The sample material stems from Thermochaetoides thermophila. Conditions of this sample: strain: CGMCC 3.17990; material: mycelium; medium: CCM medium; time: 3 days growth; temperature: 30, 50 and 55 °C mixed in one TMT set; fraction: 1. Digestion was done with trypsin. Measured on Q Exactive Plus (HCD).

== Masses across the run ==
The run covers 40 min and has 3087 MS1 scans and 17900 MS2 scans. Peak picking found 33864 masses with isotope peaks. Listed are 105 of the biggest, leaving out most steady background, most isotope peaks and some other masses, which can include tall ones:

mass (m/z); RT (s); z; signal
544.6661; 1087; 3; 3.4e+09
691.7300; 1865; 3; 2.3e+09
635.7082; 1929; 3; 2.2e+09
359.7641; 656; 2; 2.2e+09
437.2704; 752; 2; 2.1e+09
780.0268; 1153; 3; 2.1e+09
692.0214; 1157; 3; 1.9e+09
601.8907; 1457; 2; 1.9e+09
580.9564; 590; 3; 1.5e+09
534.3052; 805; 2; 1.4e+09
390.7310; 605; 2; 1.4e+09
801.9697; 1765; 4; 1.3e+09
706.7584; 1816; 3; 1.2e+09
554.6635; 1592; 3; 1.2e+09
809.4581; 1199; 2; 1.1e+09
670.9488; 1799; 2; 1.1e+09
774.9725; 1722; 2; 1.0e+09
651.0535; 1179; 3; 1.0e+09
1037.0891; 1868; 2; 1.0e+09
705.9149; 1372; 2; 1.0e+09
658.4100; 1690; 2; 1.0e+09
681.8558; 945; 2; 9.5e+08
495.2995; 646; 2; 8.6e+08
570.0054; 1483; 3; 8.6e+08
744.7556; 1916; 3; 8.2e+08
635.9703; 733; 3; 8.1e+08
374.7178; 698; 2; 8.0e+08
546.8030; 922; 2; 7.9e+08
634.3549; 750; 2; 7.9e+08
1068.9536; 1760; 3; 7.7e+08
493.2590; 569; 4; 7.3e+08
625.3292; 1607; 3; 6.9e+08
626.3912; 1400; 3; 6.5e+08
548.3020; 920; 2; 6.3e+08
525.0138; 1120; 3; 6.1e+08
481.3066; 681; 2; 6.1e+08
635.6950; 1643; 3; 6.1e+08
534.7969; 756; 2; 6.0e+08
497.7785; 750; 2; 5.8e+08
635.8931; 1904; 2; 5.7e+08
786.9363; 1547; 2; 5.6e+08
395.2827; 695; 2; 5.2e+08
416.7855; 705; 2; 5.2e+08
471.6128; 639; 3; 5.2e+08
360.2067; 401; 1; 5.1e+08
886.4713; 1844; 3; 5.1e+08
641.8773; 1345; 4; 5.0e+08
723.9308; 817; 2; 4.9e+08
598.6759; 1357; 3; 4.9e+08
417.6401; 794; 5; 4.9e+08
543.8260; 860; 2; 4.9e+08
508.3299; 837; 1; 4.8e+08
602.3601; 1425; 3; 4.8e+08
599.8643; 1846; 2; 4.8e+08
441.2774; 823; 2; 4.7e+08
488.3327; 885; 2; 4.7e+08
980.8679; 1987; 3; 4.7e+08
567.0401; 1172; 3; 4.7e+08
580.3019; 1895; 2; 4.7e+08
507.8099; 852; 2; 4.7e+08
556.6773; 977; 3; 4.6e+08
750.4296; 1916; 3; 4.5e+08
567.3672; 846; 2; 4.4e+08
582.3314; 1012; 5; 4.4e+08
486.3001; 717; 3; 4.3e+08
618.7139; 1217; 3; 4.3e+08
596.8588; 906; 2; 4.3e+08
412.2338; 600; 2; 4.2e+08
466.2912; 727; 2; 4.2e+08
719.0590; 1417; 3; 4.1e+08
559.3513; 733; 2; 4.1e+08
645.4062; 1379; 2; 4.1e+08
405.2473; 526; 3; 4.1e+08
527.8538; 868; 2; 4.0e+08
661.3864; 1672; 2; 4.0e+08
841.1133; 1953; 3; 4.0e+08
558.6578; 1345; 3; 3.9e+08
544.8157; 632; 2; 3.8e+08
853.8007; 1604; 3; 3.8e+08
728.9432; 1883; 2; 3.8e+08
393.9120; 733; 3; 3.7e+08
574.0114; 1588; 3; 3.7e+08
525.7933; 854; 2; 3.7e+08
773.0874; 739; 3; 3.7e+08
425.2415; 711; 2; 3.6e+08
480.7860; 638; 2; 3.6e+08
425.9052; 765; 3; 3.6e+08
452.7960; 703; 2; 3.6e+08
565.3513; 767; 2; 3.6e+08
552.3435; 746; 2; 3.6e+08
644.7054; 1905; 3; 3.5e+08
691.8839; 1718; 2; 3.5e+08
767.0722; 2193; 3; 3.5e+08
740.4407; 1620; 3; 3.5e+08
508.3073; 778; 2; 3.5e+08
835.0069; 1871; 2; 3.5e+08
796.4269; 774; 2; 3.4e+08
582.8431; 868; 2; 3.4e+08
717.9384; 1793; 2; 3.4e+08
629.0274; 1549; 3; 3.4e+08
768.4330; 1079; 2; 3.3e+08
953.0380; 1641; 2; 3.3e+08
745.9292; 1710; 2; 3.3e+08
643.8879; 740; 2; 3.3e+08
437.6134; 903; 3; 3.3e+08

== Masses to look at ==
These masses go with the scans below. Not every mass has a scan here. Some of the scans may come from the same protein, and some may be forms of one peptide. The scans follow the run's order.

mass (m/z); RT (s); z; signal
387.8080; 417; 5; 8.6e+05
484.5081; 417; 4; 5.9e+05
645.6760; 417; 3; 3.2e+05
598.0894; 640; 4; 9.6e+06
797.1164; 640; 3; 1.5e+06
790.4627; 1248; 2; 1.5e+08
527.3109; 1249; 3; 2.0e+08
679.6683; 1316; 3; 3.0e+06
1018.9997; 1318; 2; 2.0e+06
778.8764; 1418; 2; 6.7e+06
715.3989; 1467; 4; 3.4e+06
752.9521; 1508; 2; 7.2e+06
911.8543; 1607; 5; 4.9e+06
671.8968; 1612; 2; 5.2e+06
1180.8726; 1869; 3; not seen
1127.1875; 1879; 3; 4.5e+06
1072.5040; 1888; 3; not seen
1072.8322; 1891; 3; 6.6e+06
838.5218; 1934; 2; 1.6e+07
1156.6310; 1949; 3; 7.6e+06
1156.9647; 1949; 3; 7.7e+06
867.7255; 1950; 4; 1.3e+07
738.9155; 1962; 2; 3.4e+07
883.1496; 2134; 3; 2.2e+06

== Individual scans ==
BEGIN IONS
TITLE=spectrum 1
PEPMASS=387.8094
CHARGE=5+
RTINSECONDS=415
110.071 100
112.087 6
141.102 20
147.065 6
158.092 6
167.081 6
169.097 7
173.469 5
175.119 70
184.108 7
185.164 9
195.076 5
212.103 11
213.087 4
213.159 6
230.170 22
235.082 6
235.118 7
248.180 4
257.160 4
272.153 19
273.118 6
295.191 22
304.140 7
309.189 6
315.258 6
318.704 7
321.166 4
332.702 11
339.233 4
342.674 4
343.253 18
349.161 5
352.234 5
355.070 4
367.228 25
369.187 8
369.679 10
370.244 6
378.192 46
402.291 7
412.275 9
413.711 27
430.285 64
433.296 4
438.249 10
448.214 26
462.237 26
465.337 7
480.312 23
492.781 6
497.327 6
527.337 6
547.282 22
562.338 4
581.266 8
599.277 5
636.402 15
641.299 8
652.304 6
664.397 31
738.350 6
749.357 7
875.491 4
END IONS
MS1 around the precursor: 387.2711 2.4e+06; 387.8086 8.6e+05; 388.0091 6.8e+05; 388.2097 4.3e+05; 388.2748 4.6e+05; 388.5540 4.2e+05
Sequence: (tmt)-LSPHPNHPAPDRPDR [99%]
From: Kynurenine formamidase (CTHT_0015770, G0S228, Chaetomium thermophilum)
Assigned peaks:
110.071  immonium H
112.087  immonium R-NH3
141.102  internal PA-CO
158.092  y1-NH3
169.097  internal PA
175.119  y1
184.108  internal PN-CO
212.103  internal PN
213.087  internal PD
230.170  cleaved tag
235.118  internal PH
272.153  y4^2
273.118  y2-NH3
315.258  a1
332.702  b4^2
343.253  b1
349.161  internal HPN
369.187  y3-H2O
369.679  y6-NH3^2
378.192  y6^2
402.291  a2
412.275  b2-H2O
413.711  y7^2
430.285  b2
438.249  b6^2
462.237  y8^2
527.337  b3
581.266  internal PDRPD
636.402  a4
641.299  y5-NH3
664.397  b4
738.350  y6-NH3
875.491  b6

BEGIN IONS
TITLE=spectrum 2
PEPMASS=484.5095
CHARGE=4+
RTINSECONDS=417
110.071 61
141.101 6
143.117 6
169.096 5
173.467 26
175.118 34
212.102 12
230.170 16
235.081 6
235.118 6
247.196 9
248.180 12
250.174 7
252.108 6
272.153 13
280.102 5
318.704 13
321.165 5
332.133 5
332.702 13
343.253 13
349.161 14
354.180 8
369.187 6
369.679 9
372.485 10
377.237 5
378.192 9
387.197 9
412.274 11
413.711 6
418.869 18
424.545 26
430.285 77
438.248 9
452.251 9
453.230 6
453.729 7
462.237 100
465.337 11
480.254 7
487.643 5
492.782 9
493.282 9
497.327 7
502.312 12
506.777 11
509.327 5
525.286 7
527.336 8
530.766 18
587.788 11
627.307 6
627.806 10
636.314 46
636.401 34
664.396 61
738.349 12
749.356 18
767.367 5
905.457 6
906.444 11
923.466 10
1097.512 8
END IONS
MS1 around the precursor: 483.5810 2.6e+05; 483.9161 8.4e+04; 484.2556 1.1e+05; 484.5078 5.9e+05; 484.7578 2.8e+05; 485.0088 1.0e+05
Same neutral mass as scan 1, at another charge and at about the same time. Shared peaks include that scan's b4, b4^2, b6^2, y1, y4^2, y6^2, y7^2 and y8^2.
Sequence: (tmt)-LSPHPNHPAPDRPDR [99%]
From: Kynurenine formamidase (CTHT_0015770, G0S228, Chaetomium thermophilum)
Assigned peaks:
110.071  immonium H
141.101  internal PA-CO
169.096  internal PA
175.118  y1
212.102  internal PN
230.170  cleaved tag
235.118  internal PH
252.108  internal NH
272.153  y4^2
332.702  b4^2
343.253  b1
349.161  internal HPN
354.180  y9^3
369.187  y3-H2O
369.679  y6-NH3^2
378.192  y6^2
387.197  y3
412.274  b2-H2O
413.711  y7^2
424.545  y11^3
430.285  b2
438.248  b6^2
453.230  y8-H2O^2
453.729  y8-H2O^2 isotope
462.237  y8^2
480.254  parent-NH3^4
506.777  b7^2
509.327  b3-H2O
525.286  y4-H2O
527.336  b3
530.766  y9^2
587.788  y10^2
627.307  y11-H2O^2
627.806  y11-NH3^2
636.314  y11^2
636.401  a4
664.396  b4
738.349  y6-NH3
905.457  y8-H2O
906.444  y8-NH3
923.466  y8

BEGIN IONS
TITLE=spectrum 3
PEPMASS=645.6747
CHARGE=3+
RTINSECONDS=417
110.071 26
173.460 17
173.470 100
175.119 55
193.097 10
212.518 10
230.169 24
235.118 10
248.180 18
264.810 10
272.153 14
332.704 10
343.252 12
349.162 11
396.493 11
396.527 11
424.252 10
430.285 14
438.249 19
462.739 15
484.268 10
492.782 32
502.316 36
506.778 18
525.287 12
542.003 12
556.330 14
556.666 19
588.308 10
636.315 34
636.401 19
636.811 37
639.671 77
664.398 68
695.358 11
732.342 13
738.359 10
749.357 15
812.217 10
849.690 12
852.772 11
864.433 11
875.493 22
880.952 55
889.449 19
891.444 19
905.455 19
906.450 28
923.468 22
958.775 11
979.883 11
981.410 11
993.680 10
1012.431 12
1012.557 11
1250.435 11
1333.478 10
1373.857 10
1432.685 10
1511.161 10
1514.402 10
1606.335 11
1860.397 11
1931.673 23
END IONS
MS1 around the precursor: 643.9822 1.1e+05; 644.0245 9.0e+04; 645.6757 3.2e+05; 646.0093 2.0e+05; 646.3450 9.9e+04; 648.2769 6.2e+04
Same neutral mass as scan 2, in a different charge state and at about the same time. Shared peaks include that scan's b4, b4^2, b6^2, b7^2, y1, y4^2, y8 and y11^2.
Sequence: (tmt)-LSPHPNHPAPDRPDR [99%]
From: Kynurenine formamidase (CTHT_0015770, G0S228, Chaetomium thermophilum)
Assigned peaks:
110.071  immonium H
175.119  y1
230.169  cleaved tag
235.118  internal PH
272.153  y4^2
332.704  b4^2
343.252  b1
349.162  internal HPN
430.285  b2
438.249  b6^2
506.778  b7^2
525.287  y4-H2O
636.315  y11^2
636.401  a4
636.811  y11^2 isotope
639.671  parent-H2O^3
664.398  b4
875.493  b6
880.952  b14^2
905.455  y8-H2O
923.468  y8
1012.557  b7

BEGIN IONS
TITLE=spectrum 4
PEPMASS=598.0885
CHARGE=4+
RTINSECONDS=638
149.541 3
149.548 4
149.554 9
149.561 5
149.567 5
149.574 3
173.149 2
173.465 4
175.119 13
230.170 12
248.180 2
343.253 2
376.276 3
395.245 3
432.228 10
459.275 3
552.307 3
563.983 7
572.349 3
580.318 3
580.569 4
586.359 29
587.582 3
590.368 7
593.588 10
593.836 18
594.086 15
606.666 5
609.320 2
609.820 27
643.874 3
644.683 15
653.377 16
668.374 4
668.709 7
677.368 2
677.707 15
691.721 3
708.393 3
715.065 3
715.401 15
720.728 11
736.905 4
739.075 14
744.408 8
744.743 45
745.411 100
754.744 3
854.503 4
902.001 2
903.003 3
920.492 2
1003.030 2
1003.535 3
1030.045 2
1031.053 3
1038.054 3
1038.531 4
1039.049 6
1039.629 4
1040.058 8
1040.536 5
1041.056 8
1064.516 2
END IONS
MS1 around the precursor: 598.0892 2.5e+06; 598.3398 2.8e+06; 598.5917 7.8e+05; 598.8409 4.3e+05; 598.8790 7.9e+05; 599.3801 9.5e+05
Sequence: (tmt)-SDK(tmt)QGEDNK(tmt)QNVLAR [99%]
From: Putative lipid-binding protein (CTHT_0056130, G0SC68, Chaetomium thermophilum)
Assigned peaks:
175.119  y1
230.170  cleaved tag
395.245  b3^2
432.228  b2
459.275  b4^2
552.307  b6^2
563.983  b9^3
572.349  y5
586.359  y8^2
593.588  parent-H2O^4
593.836  parent-NH3^4
594.086  parent-NH3^4 isotope
606.666  b10^3
609.820  b7^2
643.874  y9^2
644.683  b11^3
653.377  y13^3
677.707  b12^3
691.721  y14^3
708.393  y10^2
715.401  b13^3
736.905  y11^2
739.075  b14^3

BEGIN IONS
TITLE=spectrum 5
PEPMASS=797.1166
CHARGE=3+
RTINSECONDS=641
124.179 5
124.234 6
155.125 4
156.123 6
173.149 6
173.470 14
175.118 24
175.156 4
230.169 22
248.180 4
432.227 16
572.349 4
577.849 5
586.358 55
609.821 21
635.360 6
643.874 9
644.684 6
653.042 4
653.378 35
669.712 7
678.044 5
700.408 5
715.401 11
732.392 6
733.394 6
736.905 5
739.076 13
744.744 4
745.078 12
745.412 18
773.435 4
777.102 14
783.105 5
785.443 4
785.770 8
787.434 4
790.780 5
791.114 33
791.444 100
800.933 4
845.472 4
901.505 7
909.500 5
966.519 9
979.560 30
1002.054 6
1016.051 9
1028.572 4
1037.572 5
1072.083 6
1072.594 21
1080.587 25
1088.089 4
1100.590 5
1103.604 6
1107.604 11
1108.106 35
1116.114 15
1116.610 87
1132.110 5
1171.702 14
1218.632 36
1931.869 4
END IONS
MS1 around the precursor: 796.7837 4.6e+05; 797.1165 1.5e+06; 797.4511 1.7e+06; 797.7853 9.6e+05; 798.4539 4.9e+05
The same neutral mass as scan 4, in a different charge state and at about the same time. Recurring here: scan 4's b2, b7^2, y1, y5, y8^2, y9^2, y11^2 and y13^3.
Sequence: (tmt)-SDK(tmt)QGEDNK(tmt)QNVLAR [99%]
From: Putative lipid-binding protein (CTHT_0056130, G0SC68, Chaetomium thermophilum)
Assigned peaks:
175.118  y1
230.169  cleaved tag
432.227  b2
572.349  y5
577.849  y8-NH3^2
586.358  y8^2
609.821  b7^2
635.360  y9-NH3^2
643.874  y9^2
653.378  y13^3
700.408  y6
736.905  y11^2
791.114  parent-H2O^3
791.444  parent-NH3^3
800.933  y12^2
845.472  b9^2
909.500  b10^2
966.519  b11^2
979.560  y13^2
1016.051  b12^2
1072.594  b13^2
1103.604  b6
1108.106  b14^2
1171.702  y8
1218.632  b7

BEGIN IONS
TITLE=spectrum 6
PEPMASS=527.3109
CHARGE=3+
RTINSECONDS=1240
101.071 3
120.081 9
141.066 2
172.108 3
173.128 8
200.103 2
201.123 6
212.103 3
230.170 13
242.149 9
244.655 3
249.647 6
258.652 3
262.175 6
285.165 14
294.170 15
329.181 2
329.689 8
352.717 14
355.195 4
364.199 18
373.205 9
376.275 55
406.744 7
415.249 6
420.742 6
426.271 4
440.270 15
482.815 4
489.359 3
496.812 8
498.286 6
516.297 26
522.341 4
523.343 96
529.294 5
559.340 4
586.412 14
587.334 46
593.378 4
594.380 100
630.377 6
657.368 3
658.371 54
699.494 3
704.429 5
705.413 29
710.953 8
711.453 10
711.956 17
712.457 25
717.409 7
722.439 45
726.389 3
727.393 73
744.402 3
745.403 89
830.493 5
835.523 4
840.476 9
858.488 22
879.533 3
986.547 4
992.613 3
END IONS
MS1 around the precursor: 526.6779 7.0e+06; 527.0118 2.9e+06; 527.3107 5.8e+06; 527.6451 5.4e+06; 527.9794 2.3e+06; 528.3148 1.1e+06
Sequence: (tmt)-GQTAASLQAFK(tmt) [99%]
From: ATP synthase subunit d, mitochondrial (CTHT_0014470, G0S1Q8, Chaetomium thermophilum)
Assigned peaks:
101.071  immonium Q
120.081  immonium F
172.108  internal QA-CO
173.128  internal SL-CO
200.103  internal QA
201.123  internal SL
230.170  cleaved tag
242.149  internal LQ
262.175  y2^2
329.181  internal SLQ
376.275  y1
415.249  b2
498.286  b3-H2O
516.297  b3
523.343  y2
559.340  a4
587.334  b4
594.380  y3
630.377  a5
658.371  b5
704.429  y4-H2O
705.413  y4-NH3
717.409  a6
722.439  y4
727.393  b6-H2O
745.403  b6
830.493  a7
835.523  y5
840.476  b7-H2O
858.488  b7
986.547  b8
Probably mixed in: (tmt)-K(tmt)YELPIK(tmt), 3+, precursor 526.68. Ions: y2 489.359, y3 586.412, y4 699.494, b3 879.533, b4 992.613

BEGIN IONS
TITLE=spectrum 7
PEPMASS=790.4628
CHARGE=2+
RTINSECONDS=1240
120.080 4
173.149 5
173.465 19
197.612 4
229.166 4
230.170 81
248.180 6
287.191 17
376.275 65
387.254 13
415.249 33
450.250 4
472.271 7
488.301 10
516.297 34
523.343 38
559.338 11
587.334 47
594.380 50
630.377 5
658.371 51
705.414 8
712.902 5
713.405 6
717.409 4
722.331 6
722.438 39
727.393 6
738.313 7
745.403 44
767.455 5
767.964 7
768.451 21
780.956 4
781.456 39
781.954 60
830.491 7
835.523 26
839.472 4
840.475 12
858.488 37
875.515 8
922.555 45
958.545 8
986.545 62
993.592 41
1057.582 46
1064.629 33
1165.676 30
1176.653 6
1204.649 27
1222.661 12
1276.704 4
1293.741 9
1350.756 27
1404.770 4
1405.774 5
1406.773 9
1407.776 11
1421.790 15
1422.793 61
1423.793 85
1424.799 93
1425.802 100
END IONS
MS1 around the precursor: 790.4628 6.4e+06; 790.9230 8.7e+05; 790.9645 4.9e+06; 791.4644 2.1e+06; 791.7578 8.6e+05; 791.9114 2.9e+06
Same neutral mass as scan 6, in a different charge state and at about the same time. The peaks in common include that scan's b6, b7, b8, y1, y2, y3, y4 and y5.
Sequence: (tmt)-GQTAASLQAFK(tmt) [99%]
From: ATP synthase subunit d, mitochondrial (CTHT_0014470, G0S1Q8, Chaetomium thermophilum)
Assigned peaks:
120.080  immonium F
230.170  cleaved tag
287.191  b1
376.275  y1
387.254  a2
415.249  b2
488.301  a3
516.297  b3
523.343  y2
559.338  a4
587.334  b4
594.380  y3
630.377  a5
658.371  b5
705.414  y4-NH3
717.409  a6
722.438  y4
727.393  b6-H2O
745.403  b6
781.456  parent-H2O^2
781.954  parent-NH3^2
830.491  a7
835.523  y5
840.475  b7-H2O
858.488  b7
922.555  y6
958.545  a8
986.545  b8
993.592  y7
1057.582  b9
1064.629  y8
1165.676  y9
1176.653  a10
1204.649  b10
1276.704  y10-NH3
1293.741  y10

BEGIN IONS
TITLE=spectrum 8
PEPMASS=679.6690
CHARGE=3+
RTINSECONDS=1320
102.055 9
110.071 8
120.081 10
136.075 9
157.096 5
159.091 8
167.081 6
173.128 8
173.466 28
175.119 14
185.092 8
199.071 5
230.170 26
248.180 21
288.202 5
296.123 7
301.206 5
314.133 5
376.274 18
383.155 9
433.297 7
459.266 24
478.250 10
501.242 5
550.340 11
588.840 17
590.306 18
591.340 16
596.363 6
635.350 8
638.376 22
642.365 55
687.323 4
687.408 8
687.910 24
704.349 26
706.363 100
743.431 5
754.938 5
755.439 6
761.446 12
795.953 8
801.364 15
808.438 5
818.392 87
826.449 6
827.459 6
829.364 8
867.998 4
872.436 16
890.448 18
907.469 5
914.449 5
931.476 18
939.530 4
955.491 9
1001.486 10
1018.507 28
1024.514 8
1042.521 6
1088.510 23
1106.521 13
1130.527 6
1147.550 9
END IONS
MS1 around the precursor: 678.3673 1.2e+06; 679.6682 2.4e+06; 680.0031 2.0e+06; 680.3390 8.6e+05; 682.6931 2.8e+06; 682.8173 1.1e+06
Sequence: (tmt)-M(ox)TLDPSESINNMGNLR [99%]
From: Putative lipid-binding protein (CTHT_0056130, G0SC68, Chaetomium thermophilum)
Assigned peaks:
102.055  immonium E
157.096  internal PS-CO
167.081  internal PS-H2O
175.119  y1
185.092  internal PS
230.170  cleaved tag
288.202  y2
296.123  internal PSE-H2O
314.133  internal PSE
459.266  y4
478.250  b2
501.242  y9-NH3^2
590.306  y5
591.340  b3
642.365  b4-CH4SO
687.323  y6-NH3
704.349  y6
706.363  b4
801.364  y7-NH3
818.392  y7
826.449  b6-CH4SO
827.459  b6-CH4SO isotope
872.436  b6-H2O
890.448  b6
914.449  y8-NH3
931.476  y8
955.491  b7-CH4SO
1001.486  b7-H2O
1018.507  y9
1042.521  b8-CH4SO
1088.510  b8-H2O
1106.521  b8
1130.527  y10-NH3
1147.550  y10

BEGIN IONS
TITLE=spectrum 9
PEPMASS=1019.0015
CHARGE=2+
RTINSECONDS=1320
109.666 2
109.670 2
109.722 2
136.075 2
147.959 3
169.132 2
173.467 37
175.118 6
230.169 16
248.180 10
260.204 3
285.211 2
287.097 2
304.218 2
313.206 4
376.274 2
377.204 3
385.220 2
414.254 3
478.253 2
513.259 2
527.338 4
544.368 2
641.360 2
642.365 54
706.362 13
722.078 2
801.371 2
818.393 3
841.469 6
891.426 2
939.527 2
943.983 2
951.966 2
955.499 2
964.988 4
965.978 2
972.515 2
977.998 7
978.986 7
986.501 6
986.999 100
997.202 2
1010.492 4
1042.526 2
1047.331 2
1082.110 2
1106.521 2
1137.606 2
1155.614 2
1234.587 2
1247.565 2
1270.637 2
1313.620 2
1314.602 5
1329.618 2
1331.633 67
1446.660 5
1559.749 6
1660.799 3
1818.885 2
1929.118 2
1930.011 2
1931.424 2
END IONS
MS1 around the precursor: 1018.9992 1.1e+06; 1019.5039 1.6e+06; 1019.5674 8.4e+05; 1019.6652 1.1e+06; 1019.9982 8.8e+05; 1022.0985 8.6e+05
The same neutral mass as scan 8, in a different charge state and at about the same time. Shared peaks include scan 8's b2, b4, b8, y1 and y7.
Sequence: (tmt)-M(ox)TLDPSESINNMGNLR [99%]
From: Putative lipid-binding protein (CTHT_0056130, G0SC68, Chaetomium thermophilum)
Assigned peaks:
175.118  y1
230.169  cleaved tag
377.204  b1
385.220  y3-NH3
414.254  b2-CH4SO
478.253  b2
527.338  b3-CH4SO
642.365  b4-CH4SO
706.362  b4
801.371  y7-NH3
818.393  y7
986.999  parent-CH4SO^2
1010.492  parent-NH3^2
1042.526  b8-CH4SO
1106.521  b8
1155.614  b9-CH4SO
1234.587  y11
1313.620  y12-H2O
1314.602  y12-NH3
1331.633  y12
1446.660  y13
1559.749  y14
1660.799  y15

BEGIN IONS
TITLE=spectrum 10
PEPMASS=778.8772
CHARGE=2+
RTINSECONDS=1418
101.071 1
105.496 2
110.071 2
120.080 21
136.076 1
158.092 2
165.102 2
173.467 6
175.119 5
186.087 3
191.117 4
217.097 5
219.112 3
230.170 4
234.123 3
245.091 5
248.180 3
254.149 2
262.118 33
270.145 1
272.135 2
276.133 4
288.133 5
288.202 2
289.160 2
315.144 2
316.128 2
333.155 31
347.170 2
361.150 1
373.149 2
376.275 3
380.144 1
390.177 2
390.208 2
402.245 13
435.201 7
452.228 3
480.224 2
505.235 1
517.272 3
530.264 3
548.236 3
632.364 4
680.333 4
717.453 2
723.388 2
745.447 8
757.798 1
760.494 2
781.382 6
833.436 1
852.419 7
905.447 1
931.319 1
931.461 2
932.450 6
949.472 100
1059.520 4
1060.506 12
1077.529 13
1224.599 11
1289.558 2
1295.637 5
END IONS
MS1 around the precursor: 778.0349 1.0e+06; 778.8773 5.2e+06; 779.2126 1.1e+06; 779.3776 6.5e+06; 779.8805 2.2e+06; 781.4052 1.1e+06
Sequence: FNAFQPATYDLNR [99%]
From: ATP synthase subunit d, mitochondrial (CTHT_0014470, G0S1Q8, Chaetomium thermophilum)
Assigned peaks:
101.071  immonium Q
120.080  immonium F
136.076  immonium Y
158.092  y1-NH3
175.119  y1
186.087  internal NA
191.117  internal AF-CO
219.112  internal AF
234.123  a2
245.091  b2-NH3
262.118  b2
270.145  internal PAT
272.135  y2-NH3
276.133  internal FQ
289.160  y2
315.144  b3-H2O
316.128  b3-NH3
333.155  b3
347.170  internal AFQ
380.144  internal TYD
402.245  y3
452.228  a4
480.224  b4
517.272  y4
530.264  y9-H2O^2
548.236  internal PATYD
680.333  y5
781.382  y6
852.419  y7
931.461  y8-H2O
932.450  y8-NH3
949.472  y8
1059.520  y9-H2O
1060.506  y9-NH3
1077.529  y9
1224.599  y10
1295.637  y11

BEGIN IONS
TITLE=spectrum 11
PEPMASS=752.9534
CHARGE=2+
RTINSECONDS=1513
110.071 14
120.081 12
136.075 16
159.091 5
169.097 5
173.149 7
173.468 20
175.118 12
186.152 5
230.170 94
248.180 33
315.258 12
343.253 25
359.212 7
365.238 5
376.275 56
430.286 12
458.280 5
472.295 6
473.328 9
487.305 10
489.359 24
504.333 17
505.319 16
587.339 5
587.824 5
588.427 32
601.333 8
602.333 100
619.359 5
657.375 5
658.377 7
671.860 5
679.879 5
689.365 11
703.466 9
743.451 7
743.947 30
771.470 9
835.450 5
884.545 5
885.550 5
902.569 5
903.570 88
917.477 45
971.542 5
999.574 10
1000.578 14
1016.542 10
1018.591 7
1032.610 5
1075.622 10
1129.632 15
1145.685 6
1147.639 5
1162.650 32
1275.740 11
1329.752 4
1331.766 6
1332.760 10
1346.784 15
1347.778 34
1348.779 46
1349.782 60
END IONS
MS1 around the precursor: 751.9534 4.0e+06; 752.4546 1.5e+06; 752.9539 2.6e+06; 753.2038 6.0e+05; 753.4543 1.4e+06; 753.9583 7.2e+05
Sequence: (tmt)-LSGN(deam)SIDVLK(tmt) [99%]
From: Putative lipid-binding protein (CTHT_0056130, G0SC68, Chaetomium thermophilum)
Assigned peaks:
230.170  cleaved tag
315.258  a1
343.253  b1
376.275  y1
430.286  b2
487.305  b3
489.359  y2
588.427  y3
602.333  b4
689.365  b5
743.947  parent-H2O^2
903.570  y6
917.477  b7
1000.578  y7-H2O
1016.542  b8
1018.591  y7
1075.622  y8
1129.632  b9
1162.650  y9

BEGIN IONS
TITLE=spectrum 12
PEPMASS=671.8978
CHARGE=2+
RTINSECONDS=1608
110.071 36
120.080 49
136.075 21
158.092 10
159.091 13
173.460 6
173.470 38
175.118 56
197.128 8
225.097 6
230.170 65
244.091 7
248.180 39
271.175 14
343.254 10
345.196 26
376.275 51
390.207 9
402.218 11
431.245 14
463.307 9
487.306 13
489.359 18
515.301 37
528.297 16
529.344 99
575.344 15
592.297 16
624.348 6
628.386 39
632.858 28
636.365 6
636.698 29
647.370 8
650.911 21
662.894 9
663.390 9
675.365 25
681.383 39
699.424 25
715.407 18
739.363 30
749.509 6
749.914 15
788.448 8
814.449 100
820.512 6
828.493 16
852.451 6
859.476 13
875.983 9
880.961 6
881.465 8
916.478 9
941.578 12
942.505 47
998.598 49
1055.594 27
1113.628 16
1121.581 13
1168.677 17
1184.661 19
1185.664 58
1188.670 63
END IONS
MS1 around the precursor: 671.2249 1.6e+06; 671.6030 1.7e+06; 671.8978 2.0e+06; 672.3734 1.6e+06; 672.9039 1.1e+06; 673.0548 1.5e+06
Sequence: (tmt)-DGLIADQLLR [99%]
From: tRNA wybutosine-synthesizing protein 4 (CTHT_0005830, G0RY89, Chaetomium thermophilum)
Assigned peaks:
158.092  y1-NH3
175.118  y1
230.170  cleaved tag
244.091  internal DQ
271.175  y2-NH3
345.196  b1
402.218  b2
487.306  a3
515.301  b3
529.344  y4
628.386  b4
662.894  parent-H2O^2
663.390  parent-NH3^2
699.424  b5
715.407  y6
814.449  b6
828.493  y7
941.578  y8
942.505  b7
998.598  y9
1055.594  b8
1168.677  b9

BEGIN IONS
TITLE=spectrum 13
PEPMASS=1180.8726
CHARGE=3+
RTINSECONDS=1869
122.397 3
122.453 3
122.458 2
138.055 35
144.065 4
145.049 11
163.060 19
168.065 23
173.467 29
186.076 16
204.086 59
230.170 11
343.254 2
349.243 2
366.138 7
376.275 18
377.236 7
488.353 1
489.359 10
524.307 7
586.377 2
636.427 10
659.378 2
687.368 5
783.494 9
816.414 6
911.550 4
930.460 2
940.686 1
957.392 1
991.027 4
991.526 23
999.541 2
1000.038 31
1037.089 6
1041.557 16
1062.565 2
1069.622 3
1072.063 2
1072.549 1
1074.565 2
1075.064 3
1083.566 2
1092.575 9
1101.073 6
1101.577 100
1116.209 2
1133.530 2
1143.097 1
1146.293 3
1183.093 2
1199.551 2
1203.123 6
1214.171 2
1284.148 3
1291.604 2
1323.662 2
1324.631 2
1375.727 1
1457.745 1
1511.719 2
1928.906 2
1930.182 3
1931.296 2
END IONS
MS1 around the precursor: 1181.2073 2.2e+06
Sequence: (tmt)-FFYEN(HexNAc2Hex7)GTQFFIK(tmt) at M+1 [90%]
From: 1,3-beta-glucanosyltransferase (CTHT_0068680, G0SH48, Chaetomium thermophilum)
Assigned peaks:
138.055  ox HexNAc fragment
144.065  ox HexNAc fragment
168.065  ox HexNAc-2H2O
186.076  ox HexNAc-H2O
204.086  ox HexNAc
230.170  cleaved tag
349.243  a1
366.138  ox HexHexNAc
376.275  y1
377.236  b1
489.359  y2
524.307  b2
636.427  y3
659.378  a3
687.368  b3
783.494  y4
816.414  b4
911.550  y5
930.460  b5
1000.038  Y0^2
1069.622  y7
1101.577  Y1^2
1199.551  b8-NH3
1203.123  Y2^2
1284.148  Y3^2

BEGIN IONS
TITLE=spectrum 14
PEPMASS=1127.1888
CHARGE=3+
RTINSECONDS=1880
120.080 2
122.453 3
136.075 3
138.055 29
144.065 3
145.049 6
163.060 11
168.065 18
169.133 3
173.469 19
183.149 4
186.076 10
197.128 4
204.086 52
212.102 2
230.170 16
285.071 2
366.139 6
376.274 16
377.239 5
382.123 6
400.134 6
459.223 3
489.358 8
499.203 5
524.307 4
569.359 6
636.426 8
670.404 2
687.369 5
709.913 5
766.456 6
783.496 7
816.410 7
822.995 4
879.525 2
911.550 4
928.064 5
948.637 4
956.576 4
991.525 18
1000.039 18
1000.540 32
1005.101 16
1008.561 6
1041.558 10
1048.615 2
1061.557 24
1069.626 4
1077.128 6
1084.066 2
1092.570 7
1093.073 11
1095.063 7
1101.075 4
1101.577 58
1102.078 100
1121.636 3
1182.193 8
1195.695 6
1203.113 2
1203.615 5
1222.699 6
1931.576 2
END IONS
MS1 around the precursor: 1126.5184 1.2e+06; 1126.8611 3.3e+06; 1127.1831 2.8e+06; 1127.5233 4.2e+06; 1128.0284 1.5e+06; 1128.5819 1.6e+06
Sequence: (tmt)-FFYEN(HexNAc2Hex6)GTQFFIK(tmt) at M+2 [90%]
From: 1,3-beta-glucanosyltransferase (CTHT_0068680, G0SH48, Chaetomium thermophilum)
Assigned peaks:
120.080  immonium F
136.075  immonium Y
138.055  ox HexNAc fragment
144.065  ox HexNAc fragment
168.065  ox HexNAc-2H2O
186.076  ox HexNAc-H2O
204.086  ox HexNAc
230.170  cleaved tag
366.139  ox HexHexNAc
376.274  y1
377.239  b1
489.358  y2
524.307  b2
636.426  y3
687.369  b3
783.496  y4
816.410  b4
911.550  y5
1000.039  Y0^2
1000.540  Y0^2 isotope
1069.626  y7
1101.577  Y1^2
1102.078  Y1^2 isotope
1203.113  Y2^2
1203.615  Y2^2 isotope

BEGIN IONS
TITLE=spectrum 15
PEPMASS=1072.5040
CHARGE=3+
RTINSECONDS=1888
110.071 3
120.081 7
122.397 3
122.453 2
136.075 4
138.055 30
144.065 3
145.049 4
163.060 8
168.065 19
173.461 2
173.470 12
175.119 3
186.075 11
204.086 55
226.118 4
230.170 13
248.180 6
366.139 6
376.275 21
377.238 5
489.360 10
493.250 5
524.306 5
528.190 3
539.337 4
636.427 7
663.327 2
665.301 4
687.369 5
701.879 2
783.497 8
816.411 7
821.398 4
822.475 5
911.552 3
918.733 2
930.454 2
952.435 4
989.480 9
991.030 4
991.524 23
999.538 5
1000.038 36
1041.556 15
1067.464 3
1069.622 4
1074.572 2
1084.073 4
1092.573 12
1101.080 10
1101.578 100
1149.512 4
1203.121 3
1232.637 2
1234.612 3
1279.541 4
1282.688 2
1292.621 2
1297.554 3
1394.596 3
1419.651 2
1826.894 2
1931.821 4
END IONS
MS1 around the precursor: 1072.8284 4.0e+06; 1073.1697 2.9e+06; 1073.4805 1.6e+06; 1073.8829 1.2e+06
Sequence: (tmt)-FFYEN(HexNAc2Hex5)GTQFFIK(tmt) [90%]
From: 1,3-beta-glucanosyltransferase (CTHT_0068680, G0SH48, Chaetomium thermophilum)
Assigned peaks:
120.081  immonium F
136.075  immonium Y
138.055  ox HexNAc fragment
144.065  ox HexNAc fragment
168.065  ox HexNAc-2H2O
186.075  ox HexNAc-H2O
204.086  ox HexNAc
230.170  cleaved tag
366.139  ox HexHexNAc
376.275  y1
377.238  b1
489.360  y2
524.306  b2
528.190  ox Hex2HexNAc
636.427  y3
687.369  b3
783.497  y4
816.411  b4
911.552  y5
930.454  b5
1000.038  Y0^2
1069.622  y7
1101.578  Y1^2
1203.121  Y2^2

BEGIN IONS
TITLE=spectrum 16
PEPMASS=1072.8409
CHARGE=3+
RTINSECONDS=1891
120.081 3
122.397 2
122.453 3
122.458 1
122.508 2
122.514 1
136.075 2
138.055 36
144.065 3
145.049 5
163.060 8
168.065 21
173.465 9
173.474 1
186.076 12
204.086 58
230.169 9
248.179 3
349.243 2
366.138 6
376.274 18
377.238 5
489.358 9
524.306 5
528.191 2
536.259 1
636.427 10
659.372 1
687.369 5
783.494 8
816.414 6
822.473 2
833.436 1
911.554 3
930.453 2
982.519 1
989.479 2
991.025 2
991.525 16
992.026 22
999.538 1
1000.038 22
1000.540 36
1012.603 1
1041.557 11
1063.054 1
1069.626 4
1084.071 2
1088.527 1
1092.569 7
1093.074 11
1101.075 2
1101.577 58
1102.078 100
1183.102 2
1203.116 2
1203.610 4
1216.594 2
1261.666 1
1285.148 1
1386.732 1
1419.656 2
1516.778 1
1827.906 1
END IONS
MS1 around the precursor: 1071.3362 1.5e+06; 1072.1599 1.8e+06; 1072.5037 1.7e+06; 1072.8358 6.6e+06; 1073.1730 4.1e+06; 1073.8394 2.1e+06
Sequence: (tmt)-FFYEN(HexNAc2Hex5)GTQFFIK(tmt) at M+1 [90%]
From: 1,3-beta-glucanosyltransferase (CTHT_0068680, G0SH48, Chaetomium thermophilum)
Assigned peaks:
120.081  immonium F
136.075  immonium Y
138.055  ox HexNAc fragment
144.065  ox HexNAc fragment
168.065  ox HexNAc-2H2O
186.076  ox HexNAc-H2O
204.086  ox HexNAc
230.169  cleaved tag
349.243  a1
366.138  ox HexHexNAc
376.274  y1
377.238  b1
489.358  y2
524.306  b2
528.191  ox Hex2HexNAc
636.427  y3
659.372  a3
687.369  b3
783.494  y4
816.414  b4
911.554  y5
930.453  b5
1000.038  Y0^2
1000.540  Y0^2 isotope
1012.603  y6
1069.626  y7
1088.527  b7
1101.577  Y1^2
1102.078  Y1^2 isotope
1203.116  Y2^2
1203.610  Y2^2 isotope

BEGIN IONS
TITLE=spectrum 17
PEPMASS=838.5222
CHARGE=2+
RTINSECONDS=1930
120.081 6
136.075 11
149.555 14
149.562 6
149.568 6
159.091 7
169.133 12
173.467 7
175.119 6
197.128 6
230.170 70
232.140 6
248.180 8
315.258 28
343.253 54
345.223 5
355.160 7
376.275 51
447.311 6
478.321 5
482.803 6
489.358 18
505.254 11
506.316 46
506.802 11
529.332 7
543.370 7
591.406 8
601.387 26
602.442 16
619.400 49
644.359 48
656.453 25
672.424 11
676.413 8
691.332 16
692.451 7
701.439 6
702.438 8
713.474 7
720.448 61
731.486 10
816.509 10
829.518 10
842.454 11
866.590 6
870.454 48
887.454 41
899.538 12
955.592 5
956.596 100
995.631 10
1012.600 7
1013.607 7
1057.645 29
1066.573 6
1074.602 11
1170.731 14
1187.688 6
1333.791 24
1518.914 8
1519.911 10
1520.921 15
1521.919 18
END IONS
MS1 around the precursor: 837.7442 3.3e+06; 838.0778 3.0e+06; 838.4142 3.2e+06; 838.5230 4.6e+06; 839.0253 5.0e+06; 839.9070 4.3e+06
Sequence: (tmt)-IYLTPQELLK(tmt) [99%]
From: Putative lipid-binding protein (CTHT_0056130, G0SC68, Chaetomium thermophilum)
Assigned peaks:
136.075  immonium Y
230.170  cleaved tag
315.258  a1
343.253  b1
355.160  internal PQE
376.275  y1
478.321  a2
489.358  y2
506.316  b2
591.406  a3
601.387  b3-H2O
602.442  y3
619.400  b3
692.451  a4
702.438  b4-H2O
713.474  y4-H2O
720.448  b4
731.486  y4
829.518  parent-H2O^2
956.596  y6
1057.645  y7
1074.602  b7
1170.731  y8
1187.688  b8
1333.791  y9

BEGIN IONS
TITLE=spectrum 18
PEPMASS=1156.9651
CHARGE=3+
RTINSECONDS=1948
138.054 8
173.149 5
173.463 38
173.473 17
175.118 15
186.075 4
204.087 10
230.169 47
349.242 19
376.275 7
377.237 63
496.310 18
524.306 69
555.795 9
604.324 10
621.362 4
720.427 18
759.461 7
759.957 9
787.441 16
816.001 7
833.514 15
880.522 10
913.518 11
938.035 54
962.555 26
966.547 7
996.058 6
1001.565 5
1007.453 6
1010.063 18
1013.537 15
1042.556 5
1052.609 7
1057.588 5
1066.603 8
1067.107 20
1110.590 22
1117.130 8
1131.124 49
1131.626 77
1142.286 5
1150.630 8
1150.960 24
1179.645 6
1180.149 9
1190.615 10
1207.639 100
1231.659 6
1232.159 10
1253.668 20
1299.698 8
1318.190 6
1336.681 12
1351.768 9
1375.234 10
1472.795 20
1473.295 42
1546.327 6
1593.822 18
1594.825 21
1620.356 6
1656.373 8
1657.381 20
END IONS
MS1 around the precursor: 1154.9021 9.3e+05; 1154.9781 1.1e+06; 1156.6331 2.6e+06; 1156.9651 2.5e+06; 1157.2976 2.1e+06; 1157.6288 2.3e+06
Sequence: (tmt)-FFPVLEPTK(tmt)LEDGSIEPPPESNQGILR at M+1 [99%]
From: Putative lipid-binding protein (CTHT_0056130, G0SC68, Chaetomium thermophilum)
Assigned peaks:
175.118  y1
230.169  cleaved tag
349.242  a1
377.237  b1
496.310  a2
524.306  b2
555.795  y10^2
604.324  y11^2
621.362  b3
720.427  b4
759.461  b9^2
759.957  b9^2 isotope
787.441  y7
816.001  b10^2
833.514  b5
880.522  b11^2
913.518  internal PTK(tmt)LED
938.035  b12^2
962.555  b6
966.547  b13^2
1010.063  b14^2
1013.537  y9
1066.603  b15^2
1067.107  b15^2 isotope
1110.590  y10
1131.124  b16^2
1131.626  b16^2 isotope
1150.630  parent-H2O^3
1150.960  parent-NH3^3
1179.645  b17^2
1180.149  b17^2 isotope
1190.615  y11-NH3
1207.639  y11
1253.668  y21^2
1318.190  y22^2
1336.681  y12
1472.795  y25^2
1473.295  y25^2 isotope
1546.327  y26^2
1593.822  y15
1594.825  y15 isotope

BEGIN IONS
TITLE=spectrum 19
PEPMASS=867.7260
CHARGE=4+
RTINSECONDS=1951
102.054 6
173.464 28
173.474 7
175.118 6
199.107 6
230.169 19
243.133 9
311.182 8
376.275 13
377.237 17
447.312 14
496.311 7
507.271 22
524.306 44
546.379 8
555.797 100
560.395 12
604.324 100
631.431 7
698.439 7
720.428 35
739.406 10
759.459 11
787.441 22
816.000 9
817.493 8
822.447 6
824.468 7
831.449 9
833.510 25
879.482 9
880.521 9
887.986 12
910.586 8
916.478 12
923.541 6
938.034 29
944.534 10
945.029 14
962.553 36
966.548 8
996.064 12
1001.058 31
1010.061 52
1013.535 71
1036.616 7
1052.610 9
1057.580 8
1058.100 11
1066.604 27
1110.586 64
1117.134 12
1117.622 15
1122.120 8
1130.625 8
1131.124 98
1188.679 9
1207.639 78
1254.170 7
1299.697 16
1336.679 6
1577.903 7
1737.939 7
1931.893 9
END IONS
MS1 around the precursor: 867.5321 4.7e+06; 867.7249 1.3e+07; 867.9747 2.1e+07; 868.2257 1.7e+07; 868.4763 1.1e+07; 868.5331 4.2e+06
Sequence: (tmt)-FFPVLEPTK(tmt)LEDGSIEPPPESNQGILR [99%]
From: Putative lipid-binding protein (CTHT_0056130, G0SC68, Chaetomium thermophilum)
Assigned peaks:
102.054  immonium E
175.118  y1
199.107  internal PT
230.169  cleaved tag
243.133  internal LE
377.237  b1
496.311  a2
507.271  y9^2
524.306  b2
555.797  y10^2
604.324  y11^2
720.428  b4
759.459  b9^2
787.441  y7
816.000  b10^2
833.510  b5
880.521  b11^2
916.478  y8
938.034  b12^2
944.534  b6-H2O
962.553  b6
966.548  b13^2
1001.058  b14-H2O^2
1010.061  b14^2
1013.535  y9
1066.604  b15^2
1110.586  y10
1122.120  b16-H2O^2
1131.124  b16^2
1207.639  y11
1336.679  y12
Probably mixed in: (tmt)-GAVGALLVYDIGK(tmt), 2+, precursor 867.53. Ions: y1 376.275, y3 546.379, b6 698.439, y5 824.468, b8 910.586, y6 923.541, y7 1036.616, b10 1188.679

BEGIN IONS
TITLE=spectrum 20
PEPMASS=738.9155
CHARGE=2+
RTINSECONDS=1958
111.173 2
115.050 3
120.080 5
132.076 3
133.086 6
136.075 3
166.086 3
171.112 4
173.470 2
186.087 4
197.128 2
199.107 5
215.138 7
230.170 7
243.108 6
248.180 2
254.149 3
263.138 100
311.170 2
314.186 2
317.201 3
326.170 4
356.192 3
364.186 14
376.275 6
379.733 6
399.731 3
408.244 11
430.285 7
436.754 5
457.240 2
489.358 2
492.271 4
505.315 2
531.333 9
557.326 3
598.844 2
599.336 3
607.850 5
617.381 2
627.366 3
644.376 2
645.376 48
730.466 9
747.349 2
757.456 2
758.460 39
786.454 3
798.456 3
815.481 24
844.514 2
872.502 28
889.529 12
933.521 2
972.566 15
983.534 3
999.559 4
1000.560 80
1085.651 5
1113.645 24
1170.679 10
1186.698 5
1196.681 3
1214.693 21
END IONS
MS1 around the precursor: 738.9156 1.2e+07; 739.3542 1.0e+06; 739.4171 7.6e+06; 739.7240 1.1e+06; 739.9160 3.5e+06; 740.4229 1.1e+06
Sequence: no peptide assigned

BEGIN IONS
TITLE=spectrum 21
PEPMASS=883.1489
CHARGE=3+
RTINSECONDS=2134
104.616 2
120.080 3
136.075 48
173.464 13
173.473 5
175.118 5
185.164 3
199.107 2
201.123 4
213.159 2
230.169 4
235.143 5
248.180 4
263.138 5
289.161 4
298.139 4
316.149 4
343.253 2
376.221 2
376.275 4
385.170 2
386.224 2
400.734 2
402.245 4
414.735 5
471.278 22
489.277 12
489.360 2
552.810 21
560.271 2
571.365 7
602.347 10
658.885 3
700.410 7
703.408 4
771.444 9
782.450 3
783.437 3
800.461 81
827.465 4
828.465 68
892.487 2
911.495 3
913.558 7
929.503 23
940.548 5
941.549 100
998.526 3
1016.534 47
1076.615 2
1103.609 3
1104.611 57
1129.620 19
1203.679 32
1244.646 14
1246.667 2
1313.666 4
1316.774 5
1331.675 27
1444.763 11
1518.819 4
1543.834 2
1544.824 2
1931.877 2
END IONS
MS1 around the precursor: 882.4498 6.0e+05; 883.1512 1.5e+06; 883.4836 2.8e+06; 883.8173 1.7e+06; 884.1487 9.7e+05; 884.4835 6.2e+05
Sequence: (tmt)-LLDEAGIYVISDLSEPTLSINR [99%]
From: 1,3-beta-glucanosyltransferase (CTHT_0068680, G0SH48, Chaetomium thermophilum)
Assigned peaks:
136.075  immonium Y
175.118  y1
185.164  internal VI-CO
199.107  internal PT
201.123  internal IS
213.159  internal VI
230.169  cleaved tag
235.143  internal YV-CO
263.138  internal YV
289.161  y2
298.139  internal ISD-H2O
316.149  internal ISD
343.253  b1
376.221  internal IYV
400.734  y7^2
402.245  y3
489.277  y4
571.365  b3
700.410  b4
703.408  y6
771.444  b5
782.450  y7-H2O
783.437  y7-NH3
800.461  y7
828.465  b6
911.495  y8-H2O
913.558  a7
929.503  y8
941.549  b7
998.526  y9-H2O
1016.534  y9
1076.615  a8
1104.611  b8
1129.620  y10
1203.679  b9
1244.646  y11
1313.666  y12-H2O
1316.774  b10
1331.675  y12
1444.763  y13
1518.819  b12
1543.834  y14
1544.824  y14 isotope

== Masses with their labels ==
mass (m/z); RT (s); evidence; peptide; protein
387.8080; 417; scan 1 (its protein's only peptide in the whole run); (tmt)-LSPHPNHPAPDRPDR; Kynurenine formamidase (G0S228) (rests on one peptide)
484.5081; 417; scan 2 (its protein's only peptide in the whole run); (tmt)-LSPHPNHPAPDRPDR; Kynurenine formamidase (G0S228) (rests on one peptide)
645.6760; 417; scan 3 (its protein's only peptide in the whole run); (tmt)-LSPHPNHPAPDRPDR; Kynurenine formamidase (G0S228) (rests on one peptide)
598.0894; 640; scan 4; (tmt)-SDK(tmt)QGEDNK(tmt)QNVLAR; Putative lipid-binding protein (G0SC68)
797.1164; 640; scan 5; (tmt)-SDK(tmt)QGEDNK(tmt)QNVLAR; Putative lipid-binding protein (G0SC68)
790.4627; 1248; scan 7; (tmt)-GQTAASLQAFK(tmt); ATP synthase subunit d, mitochondrial (G0S1Q8)
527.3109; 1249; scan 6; (tmt)-GQTAASLQAFK(tmt); ATP synthase subunit d, mitochondrial (G0S1Q8)
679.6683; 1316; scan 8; (tmt)-M(ox)TLDPSESINNMGNLR; Putative lipid-binding protein (G0SC68)
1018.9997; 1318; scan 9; (tmt)-M(ox)TLDPSESINNMGNLR; Putative lipid-binding protein (G0SC68)
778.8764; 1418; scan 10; FNAFQPATYDLNR; ATP synthase subunit d, mitochondrial (G0S1Q8)
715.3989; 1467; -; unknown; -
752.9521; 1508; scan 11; (tmt)-LSGN(deam)SIDVLK(tmt); Putative lipid-binding protein (G0SC68)
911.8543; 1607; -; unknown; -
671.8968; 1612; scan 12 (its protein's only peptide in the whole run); (tmt)-DGLIADQLLR; tRNA wybutosine-synthesizing protein 4 (G0RY89) (rests on one peptide)
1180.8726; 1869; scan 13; (tmt)-FFYEN(HexNAc2Hex7)GTQFFIK(tmt) at M+1; 1,3-beta-glucanosyltransferase (G0SH48)
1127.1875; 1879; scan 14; (tmt)-FFYEN(HexNAc2Hex6)GTQFFIK(tmt) at M+2; 1,3-beta-glucanosyltransferase (G0SH48)
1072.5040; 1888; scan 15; (tmt)-FFYEN(HexNAc2Hex5)GTQFFIK(tmt); 1,3-beta-glucanosyltransferase (G0SH48)
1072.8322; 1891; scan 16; (tmt)-FFYEN(HexNAc2Hex5)GTQFFIK(tmt) at M+1; 1,3-beta-glucanosyltransferase (G0SH48)
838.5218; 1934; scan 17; (tmt)-IYLTPQELLK(tmt); Putative lipid-binding protein (G0SC68)
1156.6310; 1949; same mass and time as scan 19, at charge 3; (tmt)-FFPVLEPTK(tmt)LEDGSIEPPPESNQGILR; Putative lipid-binding protein (G0SC68)
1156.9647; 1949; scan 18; (tmt)-FFPVLEPTK(tmt)LEDGSIEPPPESNQGILR at M+1; Putative lipid-binding protein (G0SC68)
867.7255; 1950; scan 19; (tmt)-FFPVLEPTK(tmt)LEDGSIEPPPESNQGILR; Putative lipid-binding protein (G0SC68)
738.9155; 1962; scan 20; unknown; -
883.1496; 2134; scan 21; (tmt)-LLDEAGIYVISDLSEPTLSINR; 1,3-beta-glucanosyltransferase (G0SH48)

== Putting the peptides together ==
- Scans 4, 5, 8, 9, 11, 17, 18 and 19: 5 peptides of Putative lipid-binding protein (CTHT_0056130, G0SC68, Chaetomium thermophilum). These scans cover residues 560-586, 948-957, 1027-1051 and 1083-1098 of its 1993 residues.
- Scans 6, 7 and 10: 2 peptides of ATP synthase subunit d, mitochondrial (CTHT_0014470, G0S1Q8, Chaetomium thermophilum). These scans cover residues 23-33 and 75-87 of its 173 residues.
- Scans 13, 14, 15, 16 and 21: 2 peptides of 1,3-beta-glucanosyltransferase (CTHT_0068680, G0SH48, Chaetomium thermophilum). These scans cover residues 12-23 and 86-107 of its 514 residues.